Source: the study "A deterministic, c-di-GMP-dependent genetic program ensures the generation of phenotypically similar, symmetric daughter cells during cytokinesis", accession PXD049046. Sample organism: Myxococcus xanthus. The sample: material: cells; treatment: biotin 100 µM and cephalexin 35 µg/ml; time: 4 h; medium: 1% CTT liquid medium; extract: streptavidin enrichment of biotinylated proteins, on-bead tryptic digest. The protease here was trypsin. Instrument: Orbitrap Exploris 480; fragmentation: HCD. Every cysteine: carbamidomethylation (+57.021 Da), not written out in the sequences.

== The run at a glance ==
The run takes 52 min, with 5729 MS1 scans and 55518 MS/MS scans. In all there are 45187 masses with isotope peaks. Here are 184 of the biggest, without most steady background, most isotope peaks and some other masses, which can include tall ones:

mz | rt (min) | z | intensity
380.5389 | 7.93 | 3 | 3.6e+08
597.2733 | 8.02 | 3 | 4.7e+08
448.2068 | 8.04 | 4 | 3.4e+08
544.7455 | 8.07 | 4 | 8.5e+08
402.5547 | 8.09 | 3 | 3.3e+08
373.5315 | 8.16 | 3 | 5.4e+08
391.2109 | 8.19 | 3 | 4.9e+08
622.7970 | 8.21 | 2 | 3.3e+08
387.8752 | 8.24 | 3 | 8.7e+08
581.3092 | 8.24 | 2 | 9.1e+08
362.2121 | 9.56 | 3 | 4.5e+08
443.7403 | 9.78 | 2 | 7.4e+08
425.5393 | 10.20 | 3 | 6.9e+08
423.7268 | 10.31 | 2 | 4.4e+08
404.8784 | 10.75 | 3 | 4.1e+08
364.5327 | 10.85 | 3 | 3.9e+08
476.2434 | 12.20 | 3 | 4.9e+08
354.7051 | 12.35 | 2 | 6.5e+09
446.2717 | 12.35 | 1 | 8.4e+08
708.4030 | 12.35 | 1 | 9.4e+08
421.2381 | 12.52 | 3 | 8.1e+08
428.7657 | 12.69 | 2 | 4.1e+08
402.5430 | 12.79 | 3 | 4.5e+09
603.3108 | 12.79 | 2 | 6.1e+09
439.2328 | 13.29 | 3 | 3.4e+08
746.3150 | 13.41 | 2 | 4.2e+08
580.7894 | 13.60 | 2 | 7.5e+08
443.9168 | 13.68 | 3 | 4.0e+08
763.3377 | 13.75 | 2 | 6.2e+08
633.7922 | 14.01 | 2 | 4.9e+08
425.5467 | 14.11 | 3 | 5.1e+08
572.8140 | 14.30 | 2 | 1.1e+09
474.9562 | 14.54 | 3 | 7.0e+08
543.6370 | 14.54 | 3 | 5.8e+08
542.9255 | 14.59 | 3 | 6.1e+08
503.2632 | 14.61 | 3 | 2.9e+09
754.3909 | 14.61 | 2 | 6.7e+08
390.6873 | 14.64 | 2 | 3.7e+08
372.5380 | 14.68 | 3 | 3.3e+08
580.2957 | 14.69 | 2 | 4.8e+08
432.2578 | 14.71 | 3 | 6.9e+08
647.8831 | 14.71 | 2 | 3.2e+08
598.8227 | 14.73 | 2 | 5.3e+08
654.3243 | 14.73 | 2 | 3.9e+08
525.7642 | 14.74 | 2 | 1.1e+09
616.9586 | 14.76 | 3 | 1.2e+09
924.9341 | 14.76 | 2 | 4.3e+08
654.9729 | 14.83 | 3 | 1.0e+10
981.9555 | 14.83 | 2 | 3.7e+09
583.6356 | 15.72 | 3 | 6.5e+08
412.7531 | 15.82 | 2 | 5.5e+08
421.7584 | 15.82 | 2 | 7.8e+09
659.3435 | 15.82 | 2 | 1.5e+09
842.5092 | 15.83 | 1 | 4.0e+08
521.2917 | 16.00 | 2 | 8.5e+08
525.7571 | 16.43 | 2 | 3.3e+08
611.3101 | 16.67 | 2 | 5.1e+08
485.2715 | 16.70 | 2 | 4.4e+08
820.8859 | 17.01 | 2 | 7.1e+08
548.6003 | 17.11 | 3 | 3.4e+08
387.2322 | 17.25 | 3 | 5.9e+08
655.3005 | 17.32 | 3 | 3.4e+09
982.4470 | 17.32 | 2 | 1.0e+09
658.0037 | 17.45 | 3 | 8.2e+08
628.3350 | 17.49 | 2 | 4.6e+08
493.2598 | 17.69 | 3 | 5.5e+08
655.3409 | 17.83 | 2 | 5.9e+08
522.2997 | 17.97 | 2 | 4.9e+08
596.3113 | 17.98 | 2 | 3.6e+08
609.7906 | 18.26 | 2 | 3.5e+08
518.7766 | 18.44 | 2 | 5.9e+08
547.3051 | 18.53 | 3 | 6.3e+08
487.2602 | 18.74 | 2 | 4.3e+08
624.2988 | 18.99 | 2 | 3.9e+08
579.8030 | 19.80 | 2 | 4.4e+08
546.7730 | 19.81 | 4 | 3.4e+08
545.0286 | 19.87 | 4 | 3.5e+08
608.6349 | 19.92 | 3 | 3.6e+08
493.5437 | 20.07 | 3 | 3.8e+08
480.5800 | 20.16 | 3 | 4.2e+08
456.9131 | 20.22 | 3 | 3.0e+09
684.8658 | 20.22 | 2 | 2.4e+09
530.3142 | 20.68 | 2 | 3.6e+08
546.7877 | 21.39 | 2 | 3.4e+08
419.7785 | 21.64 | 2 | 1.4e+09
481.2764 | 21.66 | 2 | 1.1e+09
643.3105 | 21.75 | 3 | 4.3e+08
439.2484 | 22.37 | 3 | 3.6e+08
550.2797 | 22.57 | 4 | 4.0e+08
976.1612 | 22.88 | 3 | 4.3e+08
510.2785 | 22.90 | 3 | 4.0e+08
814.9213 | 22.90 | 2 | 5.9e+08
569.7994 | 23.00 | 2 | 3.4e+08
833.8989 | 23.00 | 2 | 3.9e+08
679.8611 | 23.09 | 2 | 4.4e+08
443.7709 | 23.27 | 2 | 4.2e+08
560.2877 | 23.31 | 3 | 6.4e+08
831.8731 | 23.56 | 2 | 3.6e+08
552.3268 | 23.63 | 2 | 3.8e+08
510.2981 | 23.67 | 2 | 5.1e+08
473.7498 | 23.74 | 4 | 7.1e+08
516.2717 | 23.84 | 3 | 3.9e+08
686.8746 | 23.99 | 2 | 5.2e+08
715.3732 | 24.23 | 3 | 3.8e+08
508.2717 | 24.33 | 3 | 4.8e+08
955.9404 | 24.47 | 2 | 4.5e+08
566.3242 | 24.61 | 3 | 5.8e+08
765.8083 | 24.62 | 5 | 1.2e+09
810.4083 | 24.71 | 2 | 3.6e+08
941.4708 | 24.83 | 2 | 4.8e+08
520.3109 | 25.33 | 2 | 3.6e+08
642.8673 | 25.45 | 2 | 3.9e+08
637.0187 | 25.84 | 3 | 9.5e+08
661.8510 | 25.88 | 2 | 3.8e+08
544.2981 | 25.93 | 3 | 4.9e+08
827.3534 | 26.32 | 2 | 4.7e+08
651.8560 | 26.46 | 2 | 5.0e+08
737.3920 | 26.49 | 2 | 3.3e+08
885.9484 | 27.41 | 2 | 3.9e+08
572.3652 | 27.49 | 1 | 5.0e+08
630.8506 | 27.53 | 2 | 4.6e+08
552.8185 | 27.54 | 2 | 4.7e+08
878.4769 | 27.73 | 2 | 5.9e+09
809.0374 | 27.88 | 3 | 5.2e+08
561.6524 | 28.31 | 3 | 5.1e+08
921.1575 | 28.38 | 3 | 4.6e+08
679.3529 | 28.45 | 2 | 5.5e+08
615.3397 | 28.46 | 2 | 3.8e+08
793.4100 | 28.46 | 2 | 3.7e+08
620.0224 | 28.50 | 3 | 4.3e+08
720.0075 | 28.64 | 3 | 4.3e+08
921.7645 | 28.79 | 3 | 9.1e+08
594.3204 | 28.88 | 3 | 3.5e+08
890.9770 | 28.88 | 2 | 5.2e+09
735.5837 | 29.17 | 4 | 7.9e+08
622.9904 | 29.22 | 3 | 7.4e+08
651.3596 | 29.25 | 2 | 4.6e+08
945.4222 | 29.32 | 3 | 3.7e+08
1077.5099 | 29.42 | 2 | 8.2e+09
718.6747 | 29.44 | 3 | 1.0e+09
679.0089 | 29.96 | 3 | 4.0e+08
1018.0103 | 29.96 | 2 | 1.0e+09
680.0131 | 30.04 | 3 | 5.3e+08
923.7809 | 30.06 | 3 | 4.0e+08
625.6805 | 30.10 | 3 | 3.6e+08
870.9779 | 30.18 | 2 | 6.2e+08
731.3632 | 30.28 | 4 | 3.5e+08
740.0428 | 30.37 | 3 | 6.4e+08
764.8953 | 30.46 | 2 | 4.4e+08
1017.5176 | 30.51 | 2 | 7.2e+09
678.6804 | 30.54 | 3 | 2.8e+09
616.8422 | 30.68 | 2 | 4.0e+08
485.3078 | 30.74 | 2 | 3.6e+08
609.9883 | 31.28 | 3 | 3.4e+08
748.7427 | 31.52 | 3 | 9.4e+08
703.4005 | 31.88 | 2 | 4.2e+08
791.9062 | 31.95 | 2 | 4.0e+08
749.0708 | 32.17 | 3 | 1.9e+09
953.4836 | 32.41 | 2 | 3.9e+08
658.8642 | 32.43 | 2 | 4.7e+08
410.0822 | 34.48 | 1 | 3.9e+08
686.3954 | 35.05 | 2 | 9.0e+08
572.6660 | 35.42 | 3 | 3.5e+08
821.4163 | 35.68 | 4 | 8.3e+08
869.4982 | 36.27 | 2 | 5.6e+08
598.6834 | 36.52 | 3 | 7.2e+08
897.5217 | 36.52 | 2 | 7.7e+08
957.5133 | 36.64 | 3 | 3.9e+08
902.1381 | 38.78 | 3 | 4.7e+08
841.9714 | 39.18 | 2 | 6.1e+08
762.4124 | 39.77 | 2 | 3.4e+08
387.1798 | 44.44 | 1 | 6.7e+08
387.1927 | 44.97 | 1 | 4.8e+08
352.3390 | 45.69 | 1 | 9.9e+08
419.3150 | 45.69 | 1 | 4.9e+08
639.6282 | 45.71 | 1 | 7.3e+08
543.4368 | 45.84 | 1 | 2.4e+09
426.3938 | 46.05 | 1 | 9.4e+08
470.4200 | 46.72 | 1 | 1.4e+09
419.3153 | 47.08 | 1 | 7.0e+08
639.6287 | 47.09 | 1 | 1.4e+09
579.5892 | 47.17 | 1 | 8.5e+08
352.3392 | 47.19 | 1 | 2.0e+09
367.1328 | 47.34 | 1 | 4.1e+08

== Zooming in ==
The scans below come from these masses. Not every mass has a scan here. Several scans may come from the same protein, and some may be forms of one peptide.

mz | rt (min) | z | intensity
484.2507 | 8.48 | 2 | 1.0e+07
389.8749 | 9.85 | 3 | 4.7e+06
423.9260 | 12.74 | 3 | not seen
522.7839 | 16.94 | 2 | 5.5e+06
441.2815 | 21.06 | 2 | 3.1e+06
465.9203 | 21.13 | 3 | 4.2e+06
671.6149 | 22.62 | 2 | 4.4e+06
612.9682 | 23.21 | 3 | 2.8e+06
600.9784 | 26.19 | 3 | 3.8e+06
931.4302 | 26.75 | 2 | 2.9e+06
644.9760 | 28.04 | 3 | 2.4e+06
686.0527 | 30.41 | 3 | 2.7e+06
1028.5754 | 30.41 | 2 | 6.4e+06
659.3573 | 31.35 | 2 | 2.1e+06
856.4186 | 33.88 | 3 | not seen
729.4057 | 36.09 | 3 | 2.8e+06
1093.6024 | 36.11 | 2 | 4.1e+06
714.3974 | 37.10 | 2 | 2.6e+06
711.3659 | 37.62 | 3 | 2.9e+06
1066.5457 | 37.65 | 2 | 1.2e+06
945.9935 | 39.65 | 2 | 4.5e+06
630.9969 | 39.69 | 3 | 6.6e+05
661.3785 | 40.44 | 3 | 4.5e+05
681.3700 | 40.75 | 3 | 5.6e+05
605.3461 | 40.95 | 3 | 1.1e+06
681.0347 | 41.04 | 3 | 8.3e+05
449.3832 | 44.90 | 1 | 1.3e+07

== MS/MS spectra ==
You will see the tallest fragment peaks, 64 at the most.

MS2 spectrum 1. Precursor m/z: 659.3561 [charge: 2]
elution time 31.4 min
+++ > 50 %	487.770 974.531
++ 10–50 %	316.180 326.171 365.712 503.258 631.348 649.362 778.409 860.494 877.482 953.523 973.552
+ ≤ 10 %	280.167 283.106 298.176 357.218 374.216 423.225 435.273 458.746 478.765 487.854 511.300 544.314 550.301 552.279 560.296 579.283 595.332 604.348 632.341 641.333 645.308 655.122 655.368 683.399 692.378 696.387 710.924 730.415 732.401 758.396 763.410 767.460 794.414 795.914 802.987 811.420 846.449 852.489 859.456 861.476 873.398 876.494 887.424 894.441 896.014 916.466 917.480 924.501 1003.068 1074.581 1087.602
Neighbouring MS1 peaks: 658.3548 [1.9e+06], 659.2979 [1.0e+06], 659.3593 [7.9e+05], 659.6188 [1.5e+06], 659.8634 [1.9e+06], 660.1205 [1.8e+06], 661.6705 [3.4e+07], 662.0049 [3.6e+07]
Annotated peaks:
| m/z | ion |
|---|---|
| 435.273 | y3 |
| 550.301 | y4 |
| 649.362 | y5 |
| 778.409 | y6 |
| 877.482 | y7 |
| 974.531 | y8 |
| 487.770 | y8++ |
| 1087.602 | y9 |
| 544.314 | y9++ |
| 631.348 | y5-H2O |
| 632.341 | y5-NH3 |
| 316.180 | y5-H2O++ |
| 859.456 | y7-H2O |
| 478.765 | y8-H2O++ |
| 326.171 | b3-H2O |
| 423.225 | b4-H2O |
Top candidate: ETLPVEVDLFR
Confidence in the match: 99%
Competing matches: none in contention
From: Myxococcus xanthus double-CXXCG motif paralogous family (HNV28_00540, A0A7Y4ICT5)

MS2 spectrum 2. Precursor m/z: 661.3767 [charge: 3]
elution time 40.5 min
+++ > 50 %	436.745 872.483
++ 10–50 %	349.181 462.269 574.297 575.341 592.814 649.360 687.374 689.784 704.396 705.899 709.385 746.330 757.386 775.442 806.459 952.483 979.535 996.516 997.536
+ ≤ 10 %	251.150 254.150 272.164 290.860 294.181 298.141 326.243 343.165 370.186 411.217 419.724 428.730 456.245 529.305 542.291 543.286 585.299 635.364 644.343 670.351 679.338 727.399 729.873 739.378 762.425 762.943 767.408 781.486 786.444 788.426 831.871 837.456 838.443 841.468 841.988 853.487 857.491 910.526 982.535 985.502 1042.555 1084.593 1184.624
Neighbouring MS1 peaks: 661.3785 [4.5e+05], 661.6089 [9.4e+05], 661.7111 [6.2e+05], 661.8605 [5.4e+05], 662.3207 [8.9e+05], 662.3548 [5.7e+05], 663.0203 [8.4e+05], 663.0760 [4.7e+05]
Annotated peaks:
| m/z | ion |
|---|---|
| 349.181 | y3 |
| 462.269 | y4 |
| 575.341 | y5 |
| 704.396 | y6 |
| 775.442 | y7 |
| 872.483 | y8 |
| 436.745 | y8++ |
| 326.243 | b3 |
| 781.486 | b8 |
| 910.526 | b9 |
| 687.374 | y6-NH3 |
| 1184.624 | y11-NH3 |
| 592.814 | y11-NH3++ |
| 649.360 | y12-NH3++ |
| 979.535 | b10-H2O |
| 298.141 | internal PAE |
| 343.165 | internal LGGD |
Top candidate: LLVLGGDLESIPAELISSR
Confidence in the match: 99%
Competing matches: none in contention
From: Mutant NtrC-like activator (Q6VMT6)

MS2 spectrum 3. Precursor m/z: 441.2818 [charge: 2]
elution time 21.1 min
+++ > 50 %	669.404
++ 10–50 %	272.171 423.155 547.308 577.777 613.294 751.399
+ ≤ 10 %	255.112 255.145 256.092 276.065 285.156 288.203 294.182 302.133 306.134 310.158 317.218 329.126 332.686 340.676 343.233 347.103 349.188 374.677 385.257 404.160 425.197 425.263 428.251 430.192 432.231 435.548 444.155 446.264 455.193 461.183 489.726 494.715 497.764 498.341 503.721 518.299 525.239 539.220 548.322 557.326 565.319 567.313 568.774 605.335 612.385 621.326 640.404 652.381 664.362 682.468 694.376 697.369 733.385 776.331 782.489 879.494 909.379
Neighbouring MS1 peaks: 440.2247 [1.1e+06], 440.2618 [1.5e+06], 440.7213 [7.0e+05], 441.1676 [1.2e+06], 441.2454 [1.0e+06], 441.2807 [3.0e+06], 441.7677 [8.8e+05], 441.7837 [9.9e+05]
Annotated peaks:
| m/z | ion |
|---|---|
| 272.171 | y2 |
| 385.257 | y3 |
| 498.341 | y4 |
| 612.385 | y5 |
| 669.404 | y6 |
| 782.489 | y7 |
| 255.145 | y2-NH3 |
| 652.381 | y6-NH3 |
| 285.156 | internal IGN |
Top candidate: VIGNLIPR
Confidence in the match: 99%
Competing matches: none in contention
From: Helicase HerA central domain-containing protein (MXAN_1591, Q1DBY0)

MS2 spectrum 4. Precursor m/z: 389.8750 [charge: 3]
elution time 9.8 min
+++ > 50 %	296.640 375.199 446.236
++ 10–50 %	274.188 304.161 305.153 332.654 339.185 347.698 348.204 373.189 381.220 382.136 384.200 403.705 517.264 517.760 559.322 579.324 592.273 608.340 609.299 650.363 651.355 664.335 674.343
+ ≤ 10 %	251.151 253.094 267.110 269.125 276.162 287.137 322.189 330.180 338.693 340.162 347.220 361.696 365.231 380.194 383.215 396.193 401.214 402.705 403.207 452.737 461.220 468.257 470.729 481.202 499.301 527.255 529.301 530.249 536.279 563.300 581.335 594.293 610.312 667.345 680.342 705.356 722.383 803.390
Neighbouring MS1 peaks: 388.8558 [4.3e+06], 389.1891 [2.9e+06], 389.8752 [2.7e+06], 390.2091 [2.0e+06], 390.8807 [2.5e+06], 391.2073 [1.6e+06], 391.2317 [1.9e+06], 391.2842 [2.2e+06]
Annotated peaks:
| m/z | ion |
|---|---|
| 304.161 | y2 |
| 375.199 | y3 |
| 446.236 | y4 |
| 559.322 | y5 |
| 674.343 | y6 |
| 803.390 | y7 |
| 470.729 | y8++ |
| 365.231 | b3 |
| 609.299 | b5 |
| 305.153 | b5++ |
| 722.383 | b6 |
| 361.696 | b6++ |
| 287.137 | y2-NH3 |
| 347.220 | b3-H2O |
| 348.204 | b3-NH3 |
| 592.273 | b5-NH3 |
| 296.640 | b5-NH3++ |
| 705.356 | b6-NH3 |
| 384.200 | precursor-NH3+++ |
| 267.110 | internal HE |
| 382.136 | internal HED |
| 481.202 | internal VHED |
Top candidate: KVHEDLAAER
Confidence in the match: 99%
Competing matches: none in contention
From: Replicative DNA helicase (dnaB, A0A7Y4IJ84)

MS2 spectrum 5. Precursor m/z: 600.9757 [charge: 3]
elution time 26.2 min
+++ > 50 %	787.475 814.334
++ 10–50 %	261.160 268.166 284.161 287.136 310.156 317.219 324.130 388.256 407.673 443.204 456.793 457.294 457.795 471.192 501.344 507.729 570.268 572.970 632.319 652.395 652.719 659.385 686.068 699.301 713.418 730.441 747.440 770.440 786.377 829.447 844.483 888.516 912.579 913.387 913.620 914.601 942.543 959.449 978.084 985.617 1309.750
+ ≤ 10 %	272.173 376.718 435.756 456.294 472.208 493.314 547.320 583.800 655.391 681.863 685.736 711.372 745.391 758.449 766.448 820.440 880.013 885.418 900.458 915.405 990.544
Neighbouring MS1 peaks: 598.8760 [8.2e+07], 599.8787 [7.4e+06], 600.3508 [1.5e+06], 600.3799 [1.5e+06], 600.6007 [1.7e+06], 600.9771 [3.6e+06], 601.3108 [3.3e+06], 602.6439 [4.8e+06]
Annotated peaks:
| m/z | ion |
|---|---|
| 317.219 | y3 |
| 388.256 | y4 |
| 501.344 | y5 |
| 730.441 | y7 |
| 787.475 | y8 |
| 888.516 | y9 |
| 324.130 | b3 |
| 471.192 | b4 |
| 570.268 | b5 |
| 699.301 | b6 |
| 814.334 | b7 |
| 407.673 | b7++ |
| 913.387 | b8 |
| 507.729 | b9++ |
| 713.418 | y7-NH3 |
| 770.440 | y8-NH3 |
| 435.756 | y9-H2O++ |
| 443.204 | a4 |
| 287.136 | internal TGQ |
Top candidate: ADHFVEDVTGQTLALGK
Confidence in the match: 99%
Competing matches: none in contention
From: Iron compound ABC transporter, periplasmic iron compound-binding protein (MXAN_6000, Q1CZN8)

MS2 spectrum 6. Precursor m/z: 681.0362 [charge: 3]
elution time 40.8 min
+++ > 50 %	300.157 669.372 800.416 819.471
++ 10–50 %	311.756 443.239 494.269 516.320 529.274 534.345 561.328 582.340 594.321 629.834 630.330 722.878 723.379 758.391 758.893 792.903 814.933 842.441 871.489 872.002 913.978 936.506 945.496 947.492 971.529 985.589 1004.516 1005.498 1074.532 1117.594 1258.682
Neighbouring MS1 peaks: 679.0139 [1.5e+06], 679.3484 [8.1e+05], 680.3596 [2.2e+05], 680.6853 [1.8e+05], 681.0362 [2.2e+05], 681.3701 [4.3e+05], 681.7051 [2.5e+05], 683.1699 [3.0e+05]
Annotated peaks:
| m/z | ion |
|---|---|
| 945.496 | y10 |
| 1074.532 | y11 |
| 594.321 | y12++ |
| 1258.682 | y13 |
| 629.834 | y13++ |
| 722.878 | y14++ |
| 758.391 | y15++ |
| 814.933 | y16++ |
| 871.489 | y17++ |
| 971.529 | y19++ |
| 300.157 | b3 |
| 800.416 | y8-NH3 |
| 723.379 | y14++ isotope |
| 758.893 | y15++ isotope |
Top candidate: VAELLAWAIEAGGKELGDAK
Confidence in the match: 90%
Competing matches: none in contention
From: Helicase HerA central domain-containing protein (MXAN_1591, Q1DBY0)

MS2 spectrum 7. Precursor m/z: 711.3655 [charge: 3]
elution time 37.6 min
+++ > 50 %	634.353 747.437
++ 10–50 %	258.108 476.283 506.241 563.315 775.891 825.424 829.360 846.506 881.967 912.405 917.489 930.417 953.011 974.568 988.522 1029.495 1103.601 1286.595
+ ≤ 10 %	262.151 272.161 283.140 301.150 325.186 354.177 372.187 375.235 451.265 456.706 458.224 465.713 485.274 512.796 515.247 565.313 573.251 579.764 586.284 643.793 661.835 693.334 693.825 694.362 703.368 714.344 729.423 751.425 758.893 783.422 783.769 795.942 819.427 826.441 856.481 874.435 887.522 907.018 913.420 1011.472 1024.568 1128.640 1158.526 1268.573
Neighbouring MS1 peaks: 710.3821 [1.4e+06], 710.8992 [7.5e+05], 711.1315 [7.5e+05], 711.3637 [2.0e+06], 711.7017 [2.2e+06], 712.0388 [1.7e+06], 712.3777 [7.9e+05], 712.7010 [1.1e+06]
Annotated peaks:
| m/z | ion |
|---|---|
| 262.151 | y2 |
| 375.235 | y3 |
| 476.283 | y4 |
| 563.315 | y5 |
| 634.353 | y6 |
| 747.437 | y7 |
| 846.506 | y8 |
| 974.568 | y9 |
| 1103.601 | y10 |
| 272.161 | b3 |
| 458.224 | b5 |
| 586.284 | b6 |
| 714.344 | b8 |
| 829.360 | b9 |
| 930.417 | b10 |
| 1029.495 | b11 |
| 1158.526 | b12 |
| 1286.595 | b13 |
| 729.423 | y7-H2O |
| 325.186 | b4-H2O |
| 912.405 | b10-H2O |
| 1011.472 | b11-H2O |
| 1268.573 | b13-H2O |
| 258.108 | internal EQ |
Top candidate: LASADQGADTVEQVIASTLSR
Confidence in the match: 99%
Competing matches: none in contention
From: Flagellar motor protein MotA (BHS09_32565, A0AAE6KVB9)

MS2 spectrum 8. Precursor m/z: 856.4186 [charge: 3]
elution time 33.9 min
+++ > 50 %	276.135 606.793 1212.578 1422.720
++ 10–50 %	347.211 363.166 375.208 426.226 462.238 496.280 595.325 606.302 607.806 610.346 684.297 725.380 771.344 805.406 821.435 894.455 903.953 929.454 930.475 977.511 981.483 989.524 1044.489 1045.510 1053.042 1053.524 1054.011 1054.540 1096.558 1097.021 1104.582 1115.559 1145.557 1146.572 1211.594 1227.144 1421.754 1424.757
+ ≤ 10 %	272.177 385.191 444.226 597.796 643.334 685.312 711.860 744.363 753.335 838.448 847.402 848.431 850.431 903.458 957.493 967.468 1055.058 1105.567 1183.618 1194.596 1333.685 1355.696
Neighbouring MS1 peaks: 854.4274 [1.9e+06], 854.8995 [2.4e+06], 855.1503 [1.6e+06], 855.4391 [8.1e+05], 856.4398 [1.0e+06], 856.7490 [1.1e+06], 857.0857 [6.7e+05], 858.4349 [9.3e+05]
Annotated peaks:
| m/z | ion |
|---|---|
| 426.226 | y4 |
| 610.346 | y6 |
| 725.380 | y7 |
| 929.454 | y9 |
| 1044.489 | y10 |
| 1212.578 | y12 |
| 606.793 | y12++ |
| 1422.720 | y14 |
| 711.860 | y14++ |
| 903.953 | y17++ |
| 1053.524 | y20++ |
| 1097.021 | y21++ |
| 1146.572 | y22++ |
| 276.135 | b3 |
| 375.208 | b4 |
| 462.238 | b5 |
| 597.796 | y12-H2O++ |
| 444.226 | b5-H2O |
| 347.211 | a4 |
| 385.191 | internal PTW |
| 595.325 | internal PTWPI |
| 684.297 | internal PSDPTW |
Top candidate: GFAVSPSDPTWPIPAN[+0.9840]GFDALGGHR
Confidence in the match: 90%
Competing matches: none in contention
From: Helicase HerA central domain-containing protein (MXAN_1591, Q1DBY0)

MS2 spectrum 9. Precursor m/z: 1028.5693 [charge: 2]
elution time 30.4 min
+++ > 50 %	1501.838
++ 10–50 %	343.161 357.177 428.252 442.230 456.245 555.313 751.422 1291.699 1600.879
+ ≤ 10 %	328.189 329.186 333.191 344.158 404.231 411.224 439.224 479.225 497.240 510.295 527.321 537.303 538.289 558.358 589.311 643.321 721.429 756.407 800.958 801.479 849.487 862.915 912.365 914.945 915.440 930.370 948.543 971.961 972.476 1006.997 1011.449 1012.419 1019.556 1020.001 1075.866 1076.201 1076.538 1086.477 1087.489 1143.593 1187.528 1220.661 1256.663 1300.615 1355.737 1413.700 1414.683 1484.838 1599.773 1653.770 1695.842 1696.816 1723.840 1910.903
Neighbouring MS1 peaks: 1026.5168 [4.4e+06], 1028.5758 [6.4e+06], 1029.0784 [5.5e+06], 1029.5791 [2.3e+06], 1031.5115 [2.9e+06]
Annotated peaks:
| m/z | ion |
|---|---|
| 558.358 | y5 |
| 721.429 | y6 |
| 849.487 | y7 |
| 948.543 | y8 |
| 510.295 | y9++ |
| 1220.661 | y11 |
| 1291.699 | y12 |
| 1501.838 | y14 |
| 751.422 | y14++ |
| 800.958 | y15++ |
| 357.177 | b3 |
| 456.245 | b4 |
| 555.313 | b5 |
| 439.224 | b4-NH3 |
| 537.303 | b5-H2O |
| 538.289 | b5-NH3 |
| 428.252 | a4 |
| 527.321 | a5 |
| 343.161 | internal DQV |
| 344.158 | internal ASNA |
| 442.230 | internal DQVV |
Top candidate: LDQVVPIASNAVQYAQIVK
Confidence in the match: 90%
Competing matches: none in contention
From: Replicative DNA helicase (dnaB, A0A7Y4IJ84)

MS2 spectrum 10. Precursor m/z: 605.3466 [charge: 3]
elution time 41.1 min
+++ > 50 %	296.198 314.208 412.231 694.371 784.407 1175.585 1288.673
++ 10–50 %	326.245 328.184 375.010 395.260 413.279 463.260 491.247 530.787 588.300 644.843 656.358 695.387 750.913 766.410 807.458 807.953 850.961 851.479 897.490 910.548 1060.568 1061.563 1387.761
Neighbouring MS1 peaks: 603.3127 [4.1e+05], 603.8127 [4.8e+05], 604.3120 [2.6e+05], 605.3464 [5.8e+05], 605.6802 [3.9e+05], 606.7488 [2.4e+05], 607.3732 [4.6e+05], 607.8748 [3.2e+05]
Annotated peaks:
| m/z | ion |
|---|---|
| 412.231 | y3 |
| 656.358 | y5 |
| 784.407 | y6 |
| 897.490 | y7 |
| 1060.568 | y8 |
| 530.787 | y8++ |
| 1175.585 | y9 |
| 588.300 | y9++ |
| 1288.673 | y10 |
| 644.843 | y10++ |
| 1387.761 | y11 |
| 694.371 | y11++ |
| 750.913 | y12++ |
| 807.458 | y13++ |
| 850.961 | y14++ |
| 314.208 | b3 |
| 296.198 | b3-H2O |
| 326.245 | internal LIV |
| 328.184 | internal VID |
| 413.279 | internal SLIV |
| 491.247 | internal VIDY |
| 807.953 | y13++ isotope |
| 1061.563 | y8 isotope |
Top candidate: LSLIVIDYLQLMHQK
Confidence in the match: 99%
Competing matches: none in contention
From: Replicative DNA helicase (dnaB, A0A7Y4IJ84)

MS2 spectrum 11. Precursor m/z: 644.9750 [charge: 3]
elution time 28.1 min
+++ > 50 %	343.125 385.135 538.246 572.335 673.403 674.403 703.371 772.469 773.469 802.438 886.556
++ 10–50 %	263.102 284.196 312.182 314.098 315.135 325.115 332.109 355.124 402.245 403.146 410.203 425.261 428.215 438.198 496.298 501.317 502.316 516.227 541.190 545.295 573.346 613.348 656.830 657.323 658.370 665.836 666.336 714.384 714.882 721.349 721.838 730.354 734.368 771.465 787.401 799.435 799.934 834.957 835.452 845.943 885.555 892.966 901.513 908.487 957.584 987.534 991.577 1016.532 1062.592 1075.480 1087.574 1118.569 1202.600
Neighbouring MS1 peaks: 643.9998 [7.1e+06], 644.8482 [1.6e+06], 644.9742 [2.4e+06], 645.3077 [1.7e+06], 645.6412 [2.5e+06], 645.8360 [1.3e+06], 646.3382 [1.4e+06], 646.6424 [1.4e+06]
Annotated peaks:
| m/z | ion |
|---|---|
| 312.182 | y2 |
| 425.261 | y3 |
| 572.335 | y4 |
| 703.371 | y5 |
| 802.438 | y6 |
| 901.513 | y7 |
| 1016.532 | y8 |
| 1087.574 | y9 |
| 1202.600 | y10 |
| 665.836 | y11++ |
| 730.354 | y12++ |
| 656.830 | y11-H2O++ |
| 657.323 | y11-NH3++ |
| 721.349 | y12-H2O++ |
| 721.838 | y12-NH3++ |
| 343.125 | b4-H2O |
| 666.336 | y11++ isotope |
Top candidate: ESGSIEQDADVVMFIHR
Confidence in the match: 99%
Competing matches: none in contention
From: Replicative DNA helicase (dnaB, A0A7Y4IJ84)

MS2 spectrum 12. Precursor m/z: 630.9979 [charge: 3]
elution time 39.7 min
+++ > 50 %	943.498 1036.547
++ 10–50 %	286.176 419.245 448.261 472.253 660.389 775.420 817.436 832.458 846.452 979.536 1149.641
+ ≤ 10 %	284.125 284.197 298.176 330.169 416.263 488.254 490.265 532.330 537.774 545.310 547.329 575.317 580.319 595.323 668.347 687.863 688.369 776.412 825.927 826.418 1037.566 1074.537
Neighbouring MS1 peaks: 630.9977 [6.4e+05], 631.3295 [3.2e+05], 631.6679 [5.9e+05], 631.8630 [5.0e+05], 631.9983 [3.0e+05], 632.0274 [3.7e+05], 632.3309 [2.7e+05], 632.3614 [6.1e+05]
Annotated peaks:
| m/z | ion |
|---|---|
| 419.245 | y3 |
| 532.330 | y4 |
| 660.389 | y5 |
| 775.420 | y6 |
| 846.452 | y7 |
| 943.498 | y8 |
| 472.253 | y8++ |
| 1074.537 | y9 |
| 537.774 | y9++ |
| 575.317 | b6 |
| 817.436 | b8 |
| 284.125 | internal PAD |
Top candidate: AVGIFSLEMPADQLLMR
Confidence in the match: 99%
Competing matches: none in contention
From: Replicative DNA helicase (dnaB, A0A7Y4IJ84)
Probable co-eluting peptide: ILGFGDIVGLMK, 2+, precursor 631.86. Ions: b3 284.197, y4 448.261, y5 547.329, y8 832.458, y10 1036.547

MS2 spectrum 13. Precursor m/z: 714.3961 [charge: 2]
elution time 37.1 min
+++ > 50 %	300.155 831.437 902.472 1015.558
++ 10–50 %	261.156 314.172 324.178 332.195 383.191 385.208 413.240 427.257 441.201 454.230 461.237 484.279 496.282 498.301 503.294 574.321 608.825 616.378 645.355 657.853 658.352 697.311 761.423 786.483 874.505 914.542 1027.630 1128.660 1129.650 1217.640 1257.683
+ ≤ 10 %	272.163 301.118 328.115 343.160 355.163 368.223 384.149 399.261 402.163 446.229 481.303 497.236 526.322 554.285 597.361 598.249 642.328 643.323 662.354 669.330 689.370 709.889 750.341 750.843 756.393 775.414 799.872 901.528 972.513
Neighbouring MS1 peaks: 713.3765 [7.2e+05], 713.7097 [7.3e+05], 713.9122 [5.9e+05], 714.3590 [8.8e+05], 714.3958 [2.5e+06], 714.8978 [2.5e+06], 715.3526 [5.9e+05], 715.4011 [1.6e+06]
Annotated peaks:
| m/z | ion |
|---|---|
| 261.156 | y3 |
| 332.195 | y4 |
| 461.237 | y5 |
| 574.321 | y6 |
| 645.355 | y7 |
| 831.437 | y8 |
| 902.472 | y9 |
| 1015.558 | y10 |
| 1257.683 | y12 |
| 300.155 | b3 |
| 413.240 | b4 |
| 526.322 | b5 |
| 597.361 | b6 |
| 272.163 | a3 |
| 314.172 | internal AEL |
| 385.208 | internal AIEA |
| 427.257 | internal AELL |
Top candidate: VAELLAWAIEAGGK
Confidence in the match: 99%
Competing matches: none in contention
From: Helicase HerA central domain-containing protein (MXAN_1591, Q1DBY0)

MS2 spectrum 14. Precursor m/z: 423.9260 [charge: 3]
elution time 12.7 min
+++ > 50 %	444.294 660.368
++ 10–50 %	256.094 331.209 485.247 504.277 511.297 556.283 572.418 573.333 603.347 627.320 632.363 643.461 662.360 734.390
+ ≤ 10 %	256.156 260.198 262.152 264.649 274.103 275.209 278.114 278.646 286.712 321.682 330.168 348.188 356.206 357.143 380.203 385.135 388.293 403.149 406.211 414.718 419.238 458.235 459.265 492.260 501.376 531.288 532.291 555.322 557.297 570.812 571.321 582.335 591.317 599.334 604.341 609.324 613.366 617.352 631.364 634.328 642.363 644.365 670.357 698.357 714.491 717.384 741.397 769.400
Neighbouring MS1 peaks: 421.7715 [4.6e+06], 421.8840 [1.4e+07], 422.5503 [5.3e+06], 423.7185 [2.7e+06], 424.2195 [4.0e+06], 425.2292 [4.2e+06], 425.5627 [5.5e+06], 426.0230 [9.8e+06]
Annotated peaks:
| m/z | ion |
|---|---|
| 275.209 | y2 |
| 388.293 | y3 |
| 501.376 | y4 |
| 572.418 | y5 |
| 286.712 | y5++ |
| 643.461 | y6 |
| 714.491 | y7 |
| 356.206 | b3 |
| 485.247 | b4 |
| 556.283 | b5 |
| 278.646 | b5++ |
| 627.320 | b6 |
| 698.357 | b7 |
| 769.400 | b8 |
Top candidate: ARQEAAAALLKK
Confidence in the match: 99%
Competing matches: none in contention
From: Iron compound ABC transporter, periplasmic iron compound-binding protein (MXAN_6000, Q1CZN8)
Probable co-eluting peptide: DASELVGR, 2+, precursor 423.72. Ions: b3 274.103, y3 331.209, b4 403.149, y4 444.294, y6 660.368

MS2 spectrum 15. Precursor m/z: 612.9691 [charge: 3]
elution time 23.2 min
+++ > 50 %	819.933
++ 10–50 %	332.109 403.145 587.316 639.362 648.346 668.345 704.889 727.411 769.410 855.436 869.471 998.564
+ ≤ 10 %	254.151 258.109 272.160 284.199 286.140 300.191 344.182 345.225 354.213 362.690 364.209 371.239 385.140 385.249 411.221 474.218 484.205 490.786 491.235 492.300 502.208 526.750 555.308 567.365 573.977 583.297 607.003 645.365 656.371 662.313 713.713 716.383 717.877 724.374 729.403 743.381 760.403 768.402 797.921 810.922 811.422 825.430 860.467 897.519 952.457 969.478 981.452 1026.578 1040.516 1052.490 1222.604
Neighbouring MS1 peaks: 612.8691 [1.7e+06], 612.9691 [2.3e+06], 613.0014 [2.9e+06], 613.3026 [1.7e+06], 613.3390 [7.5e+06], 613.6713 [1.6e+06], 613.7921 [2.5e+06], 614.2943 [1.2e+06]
Annotated peaks:
| m/z | ion |
|---|---|
| 587.316 | y5 |
| 724.374 | y6 |
| 362.690 | y6++ |
| 411.221 | y7++ |
| 981.452 | y8 |
| 491.235 | y8++ |
| 1052.490 | y9 |
| 526.750 | y9++ |
| 583.297 | y10++ |
| 1222.604 | y11 |
| 668.345 | y12++ |
| 717.877 | y13++ |
| 810.922 | y15++ |
| 332.109 | b3 |
| 403.145 | b4 |
| 502.208 | b5 |
| 385.140 | b4-H2O |
| 484.205 | b5-H2O |
| 474.218 | a5 |
| 284.199 | internal AVL |
| 286.140 | internal DAV |
| 811.422 | y15++ isotope |
Top candidate: SEDAVLGLACPHPLSDR
Confidence in the match: 99%
Competing matches: none in contention
From: Uncharacterized protein (MXAN_3383, Q1D6Z3)

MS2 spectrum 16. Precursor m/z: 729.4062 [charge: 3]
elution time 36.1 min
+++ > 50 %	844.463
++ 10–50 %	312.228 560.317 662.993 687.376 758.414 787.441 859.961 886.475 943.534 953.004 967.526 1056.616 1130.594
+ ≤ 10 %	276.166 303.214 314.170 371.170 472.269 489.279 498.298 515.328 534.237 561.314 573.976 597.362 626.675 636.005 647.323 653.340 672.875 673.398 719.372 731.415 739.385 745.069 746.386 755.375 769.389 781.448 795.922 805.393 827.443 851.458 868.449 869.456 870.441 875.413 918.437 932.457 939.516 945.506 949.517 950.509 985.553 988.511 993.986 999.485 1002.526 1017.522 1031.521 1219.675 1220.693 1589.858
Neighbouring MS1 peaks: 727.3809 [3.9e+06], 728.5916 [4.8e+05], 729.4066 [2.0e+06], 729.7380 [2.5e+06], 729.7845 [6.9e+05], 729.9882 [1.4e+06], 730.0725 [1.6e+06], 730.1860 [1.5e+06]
Annotated peaks:
| m/z | ion |
|---|---|
| 276.166 | y2 |
| 489.279 | y4 |
| 560.317 | y5 |
| 673.398 | y6 |
| 787.441 | y8 |
| 844.463 | y9 |
| 943.534 | y10 |
| 472.269 | y10++ |
| 1056.616 | y11 |
| 1219.675 | y12 |
| 1589.858 | y15 |
| 312.228 | b3 |
| 597.362 | b6 |
| 781.448 | b8 |
| 967.526 | b9 |
| 1130.594 | b10 |
| 827.443 | y9-NH3 |
| 949.517 | b9-H2O |
| 314.170 | internal VVD |
| 371.170 | internal PSW |
| 534.237 | internal PSWY |
| 647.323 | internal PSWYI |
| 746.386 | internal PSWYIV |
Top candidate: VIVVDAPSWYIVGGGIANVTR
Confidence in the match: 99%
Competing matches: none in contention
From: Iron compound ABC transporter, periplasmic iron compound-binding protein (MXAN_6000, Q1CZN8)
Probable co-eluting peptide: KGVTLLHVDREVANADWVLDAAGTQVQAGDAVVAR, 5+, precursor 729.79. Ions: y5 515.328, y7 687.376, y8 758.414, y9 886.475

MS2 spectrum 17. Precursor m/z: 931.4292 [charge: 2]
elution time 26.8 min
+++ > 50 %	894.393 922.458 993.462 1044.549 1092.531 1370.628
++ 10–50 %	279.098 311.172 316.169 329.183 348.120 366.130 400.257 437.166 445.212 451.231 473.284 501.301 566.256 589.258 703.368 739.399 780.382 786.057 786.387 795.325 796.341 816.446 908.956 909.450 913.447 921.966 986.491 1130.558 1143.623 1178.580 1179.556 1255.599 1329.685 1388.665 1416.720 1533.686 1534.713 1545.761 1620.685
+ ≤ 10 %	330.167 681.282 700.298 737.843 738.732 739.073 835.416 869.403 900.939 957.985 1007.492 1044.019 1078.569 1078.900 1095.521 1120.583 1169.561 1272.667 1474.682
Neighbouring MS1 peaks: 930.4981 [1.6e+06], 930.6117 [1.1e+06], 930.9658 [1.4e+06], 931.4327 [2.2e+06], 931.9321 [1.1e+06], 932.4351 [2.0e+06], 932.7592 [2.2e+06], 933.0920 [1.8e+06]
Annotated peaks:
| m/z | ion |
|---|---|
| 451.231 | y3 |
| 566.256 | y4 |
| 681.282 | y5 |
| 795.325 | y6 |
| 894.393 | y7 |
| 993.462 | y8 |
| 1092.531 | y9 |
| 1255.599 | y10 |
| 1370.628 | y11 |
| 1533.686 | y12 |
| 329.183 | b4 |
| 869.403 | b8 |
| 311.172 | b4-H2O |
| 589.258 | b6-H2O |
| 348.120 | internal SYD-H2O |
| 366.130 | internal SYD |
| 437.166 | internal ASYD |
Top candidate: GIASYDYVVVNDDFER
Confidence in the match: 99%
Competing matches: none in contention
From: Guanylate kinase (gmk, Q1D3A6)

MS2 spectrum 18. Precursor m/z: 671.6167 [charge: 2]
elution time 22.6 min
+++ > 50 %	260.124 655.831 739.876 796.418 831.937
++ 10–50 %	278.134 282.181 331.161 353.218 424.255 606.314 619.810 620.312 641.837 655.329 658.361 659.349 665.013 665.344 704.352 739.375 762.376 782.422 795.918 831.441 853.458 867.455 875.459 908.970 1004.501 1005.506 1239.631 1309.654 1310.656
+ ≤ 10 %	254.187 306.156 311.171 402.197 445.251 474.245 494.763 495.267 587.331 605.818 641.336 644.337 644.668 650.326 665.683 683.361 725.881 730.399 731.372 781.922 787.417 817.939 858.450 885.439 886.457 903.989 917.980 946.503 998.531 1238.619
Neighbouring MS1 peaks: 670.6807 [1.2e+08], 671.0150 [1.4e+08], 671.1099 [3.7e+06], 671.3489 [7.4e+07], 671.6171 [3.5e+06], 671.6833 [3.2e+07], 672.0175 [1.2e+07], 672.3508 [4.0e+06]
Annotated peaks: none made
Top candidate: unidentified
Some peaks fit a peptide that may have been co-isolated: KDGQYGLIEPHAPAIAATGT, 3+, precursor 670.68. Ions: y3 278.134, b7 762.376, b8 875.459, b9 1004.501, b11 1238.619, b12 1309.654

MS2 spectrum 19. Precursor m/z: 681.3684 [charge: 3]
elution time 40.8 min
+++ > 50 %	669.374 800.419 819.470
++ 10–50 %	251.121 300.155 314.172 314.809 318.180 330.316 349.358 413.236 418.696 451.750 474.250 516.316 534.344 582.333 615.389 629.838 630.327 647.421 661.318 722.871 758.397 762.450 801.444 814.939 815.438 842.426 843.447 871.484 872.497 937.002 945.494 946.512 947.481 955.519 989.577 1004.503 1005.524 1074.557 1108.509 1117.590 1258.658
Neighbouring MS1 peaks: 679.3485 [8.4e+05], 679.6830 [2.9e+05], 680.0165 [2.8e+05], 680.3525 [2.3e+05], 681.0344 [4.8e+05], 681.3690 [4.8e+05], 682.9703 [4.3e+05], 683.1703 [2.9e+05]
Annotated peaks:
| m/z | ion |
|---|---|
| 945.494 | y10 |
| 1074.557 | y11 |
| 1258.658 | y13 |
| 629.838 | y13++ |
| 722.871 | y14++ |
| 758.397 | y15++ |
| 814.939 | y16++ |
| 871.484 | y17++ |
| 300.155 | b3 |
| 413.236 | b4 |
| 800.419 | y8-NH3 |
| 314.172 | internal AEL |
| 815.438 | y16++ isotope |
Top candidate: VAELLAWAIEAGGKELGDAK with an M+1 precursor
Confidence in the match: 90%
Competing matches: none in contention
From: Helicase HerA central domain-containing protein (MXAN_1591, Q1DBY0)

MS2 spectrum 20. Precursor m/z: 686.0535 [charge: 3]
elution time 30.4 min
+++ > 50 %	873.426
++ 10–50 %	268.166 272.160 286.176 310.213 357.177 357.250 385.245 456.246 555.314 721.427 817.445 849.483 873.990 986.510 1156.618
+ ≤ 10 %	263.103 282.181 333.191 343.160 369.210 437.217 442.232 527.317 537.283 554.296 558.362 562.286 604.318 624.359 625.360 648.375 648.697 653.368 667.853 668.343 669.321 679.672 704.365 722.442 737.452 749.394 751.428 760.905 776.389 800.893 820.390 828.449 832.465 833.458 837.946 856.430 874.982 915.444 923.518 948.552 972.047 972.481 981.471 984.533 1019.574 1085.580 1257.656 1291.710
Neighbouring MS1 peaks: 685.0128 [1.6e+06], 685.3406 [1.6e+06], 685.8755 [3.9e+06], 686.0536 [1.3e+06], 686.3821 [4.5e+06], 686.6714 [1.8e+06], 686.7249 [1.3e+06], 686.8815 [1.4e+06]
Same neutral mass as scan 9, in a different charge state and at about the same time. The peaks in common include that scan's b4, b5, y5, y6, y7, y8, y12 and y14++.
Annotated peaks:
| m/z | ion |
|---|---|
| 558.362 | y5 |
| 721.427 | y6 |
| 849.483 | y7 |
| 948.552 | y8 |
| 1291.710 | y12 |
| 751.428 | y14++ |
| 357.177 | b3 |
| 456.246 | b4 |
| 555.314 | b5 |
| 923.518 | b9 |
| 832.465 | y7-NH3 |
| 527.317 | a5 |
| 272.160 | internal IAS |
| 282.181 | internal PIA |
| 310.213 | internal VPI |
| 343.160 | internal DQV |
| 442.232 | internal DQVV |
| 554.296 | internal PIASNA |
Top candidate: LDQVVPIASNAVQYAQIVK
Confidence in the match: 99%
Competing matches: none in contention
From: Replicative DNA helicase (dnaB, A0A7Y4IJ84)

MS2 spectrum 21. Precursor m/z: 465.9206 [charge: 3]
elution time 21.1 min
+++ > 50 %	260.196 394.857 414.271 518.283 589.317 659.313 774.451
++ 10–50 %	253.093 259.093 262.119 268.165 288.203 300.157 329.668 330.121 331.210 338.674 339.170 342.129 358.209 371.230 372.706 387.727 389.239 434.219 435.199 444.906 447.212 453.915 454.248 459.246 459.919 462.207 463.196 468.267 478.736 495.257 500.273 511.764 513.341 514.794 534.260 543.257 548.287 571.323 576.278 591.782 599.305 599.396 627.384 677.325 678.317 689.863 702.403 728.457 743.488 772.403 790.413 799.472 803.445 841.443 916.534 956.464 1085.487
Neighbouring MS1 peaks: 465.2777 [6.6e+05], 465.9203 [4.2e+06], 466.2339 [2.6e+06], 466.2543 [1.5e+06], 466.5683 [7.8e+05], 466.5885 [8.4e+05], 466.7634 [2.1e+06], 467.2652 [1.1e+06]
Annotated peaks:
| m/z | ion |
|---|---|
| 260.196 | y2 |
| 389.239 | y3 |
| 518.283 | y4 |
| 589.317 | y5 |
| 702.403 | y6 |
| 803.445 | y7 |
| 916.534 | y8 |
| 371.230 | y3-H2O |
| 500.273 | y4-H2O |
| 462.207 | b4-H2O |
| 463.196 | b4-NH3 |
| 576.278 | b5-NH3 |
| 677.325 | b6-NH3 |
| 338.674 | b6-H2O++ |
| 339.170 | b6-NH3++ |
| 790.413 | b7-NH3 |
| 495.257 | b9-H2O++ |
| 459.919 | precursor-H2O+++ |
Top candidate: QVDHLTLAEELK
Confidence in the match: 99%
Competing matches: none in contention
From: Replicative DNA helicase (dnaB, A0A7Y4IJ84)
Probable co-eluting peptide: SAFNVPGIK, 2+, precursor 466.76. Ions: y4 414.271, y5 513.341, y6 627.384, y7 774.451

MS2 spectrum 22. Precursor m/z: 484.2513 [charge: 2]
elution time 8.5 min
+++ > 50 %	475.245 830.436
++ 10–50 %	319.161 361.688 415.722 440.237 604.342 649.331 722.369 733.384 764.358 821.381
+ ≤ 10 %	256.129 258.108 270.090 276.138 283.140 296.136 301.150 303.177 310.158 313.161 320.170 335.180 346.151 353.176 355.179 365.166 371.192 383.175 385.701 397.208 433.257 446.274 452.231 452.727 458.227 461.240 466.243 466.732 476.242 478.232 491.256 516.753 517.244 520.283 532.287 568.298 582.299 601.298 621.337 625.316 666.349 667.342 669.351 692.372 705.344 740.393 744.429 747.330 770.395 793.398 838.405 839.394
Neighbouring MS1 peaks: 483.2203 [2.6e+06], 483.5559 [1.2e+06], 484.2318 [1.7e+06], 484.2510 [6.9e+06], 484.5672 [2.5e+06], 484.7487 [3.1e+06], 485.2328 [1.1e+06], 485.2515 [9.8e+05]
Annotated peaks:
| m/z | ion |
|---|---|
| 491.256 | y4 |
| 604.342 | y5 |
| 733.384 | y6 |
| 830.436 | y7 |
| 415.722 | y7++ |
| 346.151 | b3-H2O |
| 475.245 | precursor-H2O++ |
| 458.227 | internal ELSQ |
Top candidate: HPELSQTR
Confidence in the match: 99%
Competing matches: none in contention
From: Iron compound ABC transporter, periplasmic iron compound-binding protein (MXAN_6000, Q1CZN8)

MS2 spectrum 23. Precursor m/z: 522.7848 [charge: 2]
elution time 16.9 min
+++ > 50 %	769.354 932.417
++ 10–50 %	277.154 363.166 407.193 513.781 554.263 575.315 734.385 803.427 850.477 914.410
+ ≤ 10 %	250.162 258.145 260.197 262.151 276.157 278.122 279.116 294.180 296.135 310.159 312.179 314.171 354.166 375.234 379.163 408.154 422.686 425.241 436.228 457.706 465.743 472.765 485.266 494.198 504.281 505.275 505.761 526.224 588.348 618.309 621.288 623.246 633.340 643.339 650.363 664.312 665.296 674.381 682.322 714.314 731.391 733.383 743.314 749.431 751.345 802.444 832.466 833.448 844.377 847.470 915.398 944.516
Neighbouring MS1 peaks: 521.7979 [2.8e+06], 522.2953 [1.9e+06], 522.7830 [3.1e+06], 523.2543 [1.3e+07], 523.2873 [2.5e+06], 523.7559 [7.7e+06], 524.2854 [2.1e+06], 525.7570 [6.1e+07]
Annotated peaks:
| m/z | ion |
|---|---|
| 262.151 | y2 |
| 375.234 | y3 |
| 504.281 | y4 |
| 575.315 | y5 |
| 674.381 | y6 |
| 803.427 | y7 |
| 354.166 | b3-NH3 |
| 513.781 | precursor-H2O++ |
Top candidate: QLEVAEISR
Confidence in the match: 85%
Competing matches: something unlisted (15%)
From: Replicative DNA helicase (dnaB, A0A7Y4IJ84)
Probable co-eluting peptide: IYSQFMEK, 2+, precursor 523.25. Ions: y2 276.157, b2 277.154, y3 407.193, y4 554.263, y5 682.322, y6 769.354, y7 932.417

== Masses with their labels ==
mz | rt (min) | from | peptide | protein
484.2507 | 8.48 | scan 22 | HPELSQTR | Iron compound ABC transporter, periplasmic iron compound-binding protein (Q1CZN8)
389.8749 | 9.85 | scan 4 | KVHEDLAAER | dnaB
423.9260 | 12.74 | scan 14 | ARQEAAAALLKK | Iron compound ABC transporter, periplasmic iron compound-binding protein (Q1CZN8)
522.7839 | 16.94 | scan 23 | QLEVAEISR | dnaB
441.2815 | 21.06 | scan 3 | VIGNLIPR | Helicase HerA central domain-containing protein (Q1DBY0)
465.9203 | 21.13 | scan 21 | QVDHLTLAEELK | dnaB
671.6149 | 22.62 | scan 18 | unassigned | -
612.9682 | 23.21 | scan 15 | SEDAVLGLACPHPLSDR | Uncharacterized protein (Q1D6Z3)
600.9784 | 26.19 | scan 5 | ADHFVEDVTGQTLALGK | Iron compound ABC transporter, periplasmic iron compound-binding protein (Q1CZN8)
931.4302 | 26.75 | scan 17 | GIASYDYVVVNDDFER | gmk
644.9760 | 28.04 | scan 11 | ESGSIEQDADVVMFIHR | dnaB
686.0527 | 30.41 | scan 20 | LDQVVPIASNAVQYAQIVK | dnaB
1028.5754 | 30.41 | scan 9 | LDQVVPIASNAVQYAQIVK | dnaB
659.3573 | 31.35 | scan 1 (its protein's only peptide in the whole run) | ETLPVEVDLFR | Myxococcus xanthus double-CXXCG motif paralogous family (A0A7Y4ICT5) (rests on one peptide)
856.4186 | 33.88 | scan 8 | GFAVSPSDPTWPIPAN[+0.9840]GFDALGGHR | Helicase HerA central domain-containing protein (Q1DBY0)
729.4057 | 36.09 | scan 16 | VIVVDAPSWYIVGGGIANVTR | Iron compound ABC transporter, periplasmic iron compound-binding protein (Q1CZN8)
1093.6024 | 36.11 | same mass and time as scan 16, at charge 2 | VIVVDAPSWYIVGGGIANVTR | Iron compound ABC transporter, periplasmic iron compound-binding protein (Q1CZN8)
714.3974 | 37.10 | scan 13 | VAELLAWAIEAGGK | Helicase HerA central domain-containing protein (Q1DBY0)
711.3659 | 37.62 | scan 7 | LASADQGADTVEQVIASTLSR | Flagellar motor protein MotA (A0AAE6KVB9)
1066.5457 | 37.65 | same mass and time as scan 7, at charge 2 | LASADQGADTVEQVIASTLSR | Flagellar motor protein MotA (A0AAE6KVB9)
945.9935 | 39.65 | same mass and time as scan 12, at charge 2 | AVGIFSLEMPADQLLMR | dnaB
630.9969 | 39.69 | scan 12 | AVGIFSLEMPADQLLMR | dnaB
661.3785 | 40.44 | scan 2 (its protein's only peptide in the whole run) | LLVLGGDLESIPAELISSR | Mutant NtrC-like activator (Q6VMT6) (rests on one peptide)
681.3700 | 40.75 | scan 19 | VAELLAWAIEAGGKELGDAK with an M+1 precursor | Helicase HerA central domain-containing protein (Q1DBY0)
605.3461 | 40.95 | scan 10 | LSLIVIDYLQLMHQK | dnaB
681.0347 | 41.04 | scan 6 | VAELLAWAIEAGGKELGDAK | Helicase HerA central domain-containing protein (Q1DBY0)
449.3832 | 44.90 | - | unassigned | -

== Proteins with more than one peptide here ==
- Scans 3, 6, 8, 13 and 19: 4 peptides of Helicase HerA central domain-containing protein (MXAN_1591, Q1DBY0). These scans cover residues 221-228, 352-376 and 449-468 of its 1161 residues.
- Scans 4, 9, 10, 11, 12, 20, 21 and 23: 7 peptides of Replicative DNA helicase (dnaB, A0A7Y4IJ84). These scans cover residues 12-21, 67-78, 95-113, 237-253, 318-332, 339-347 and 385-401 of its 456 residues.
- Scans 5, 14, 16 and 22: 4 peptides of Iron compound ABC transporter, periplasmic iron compound-binding protein (MXAN_6000, Q1CZN8). These scans cover residues 130-146, 230-241, 273-280 and 287-307 of its 318 residues.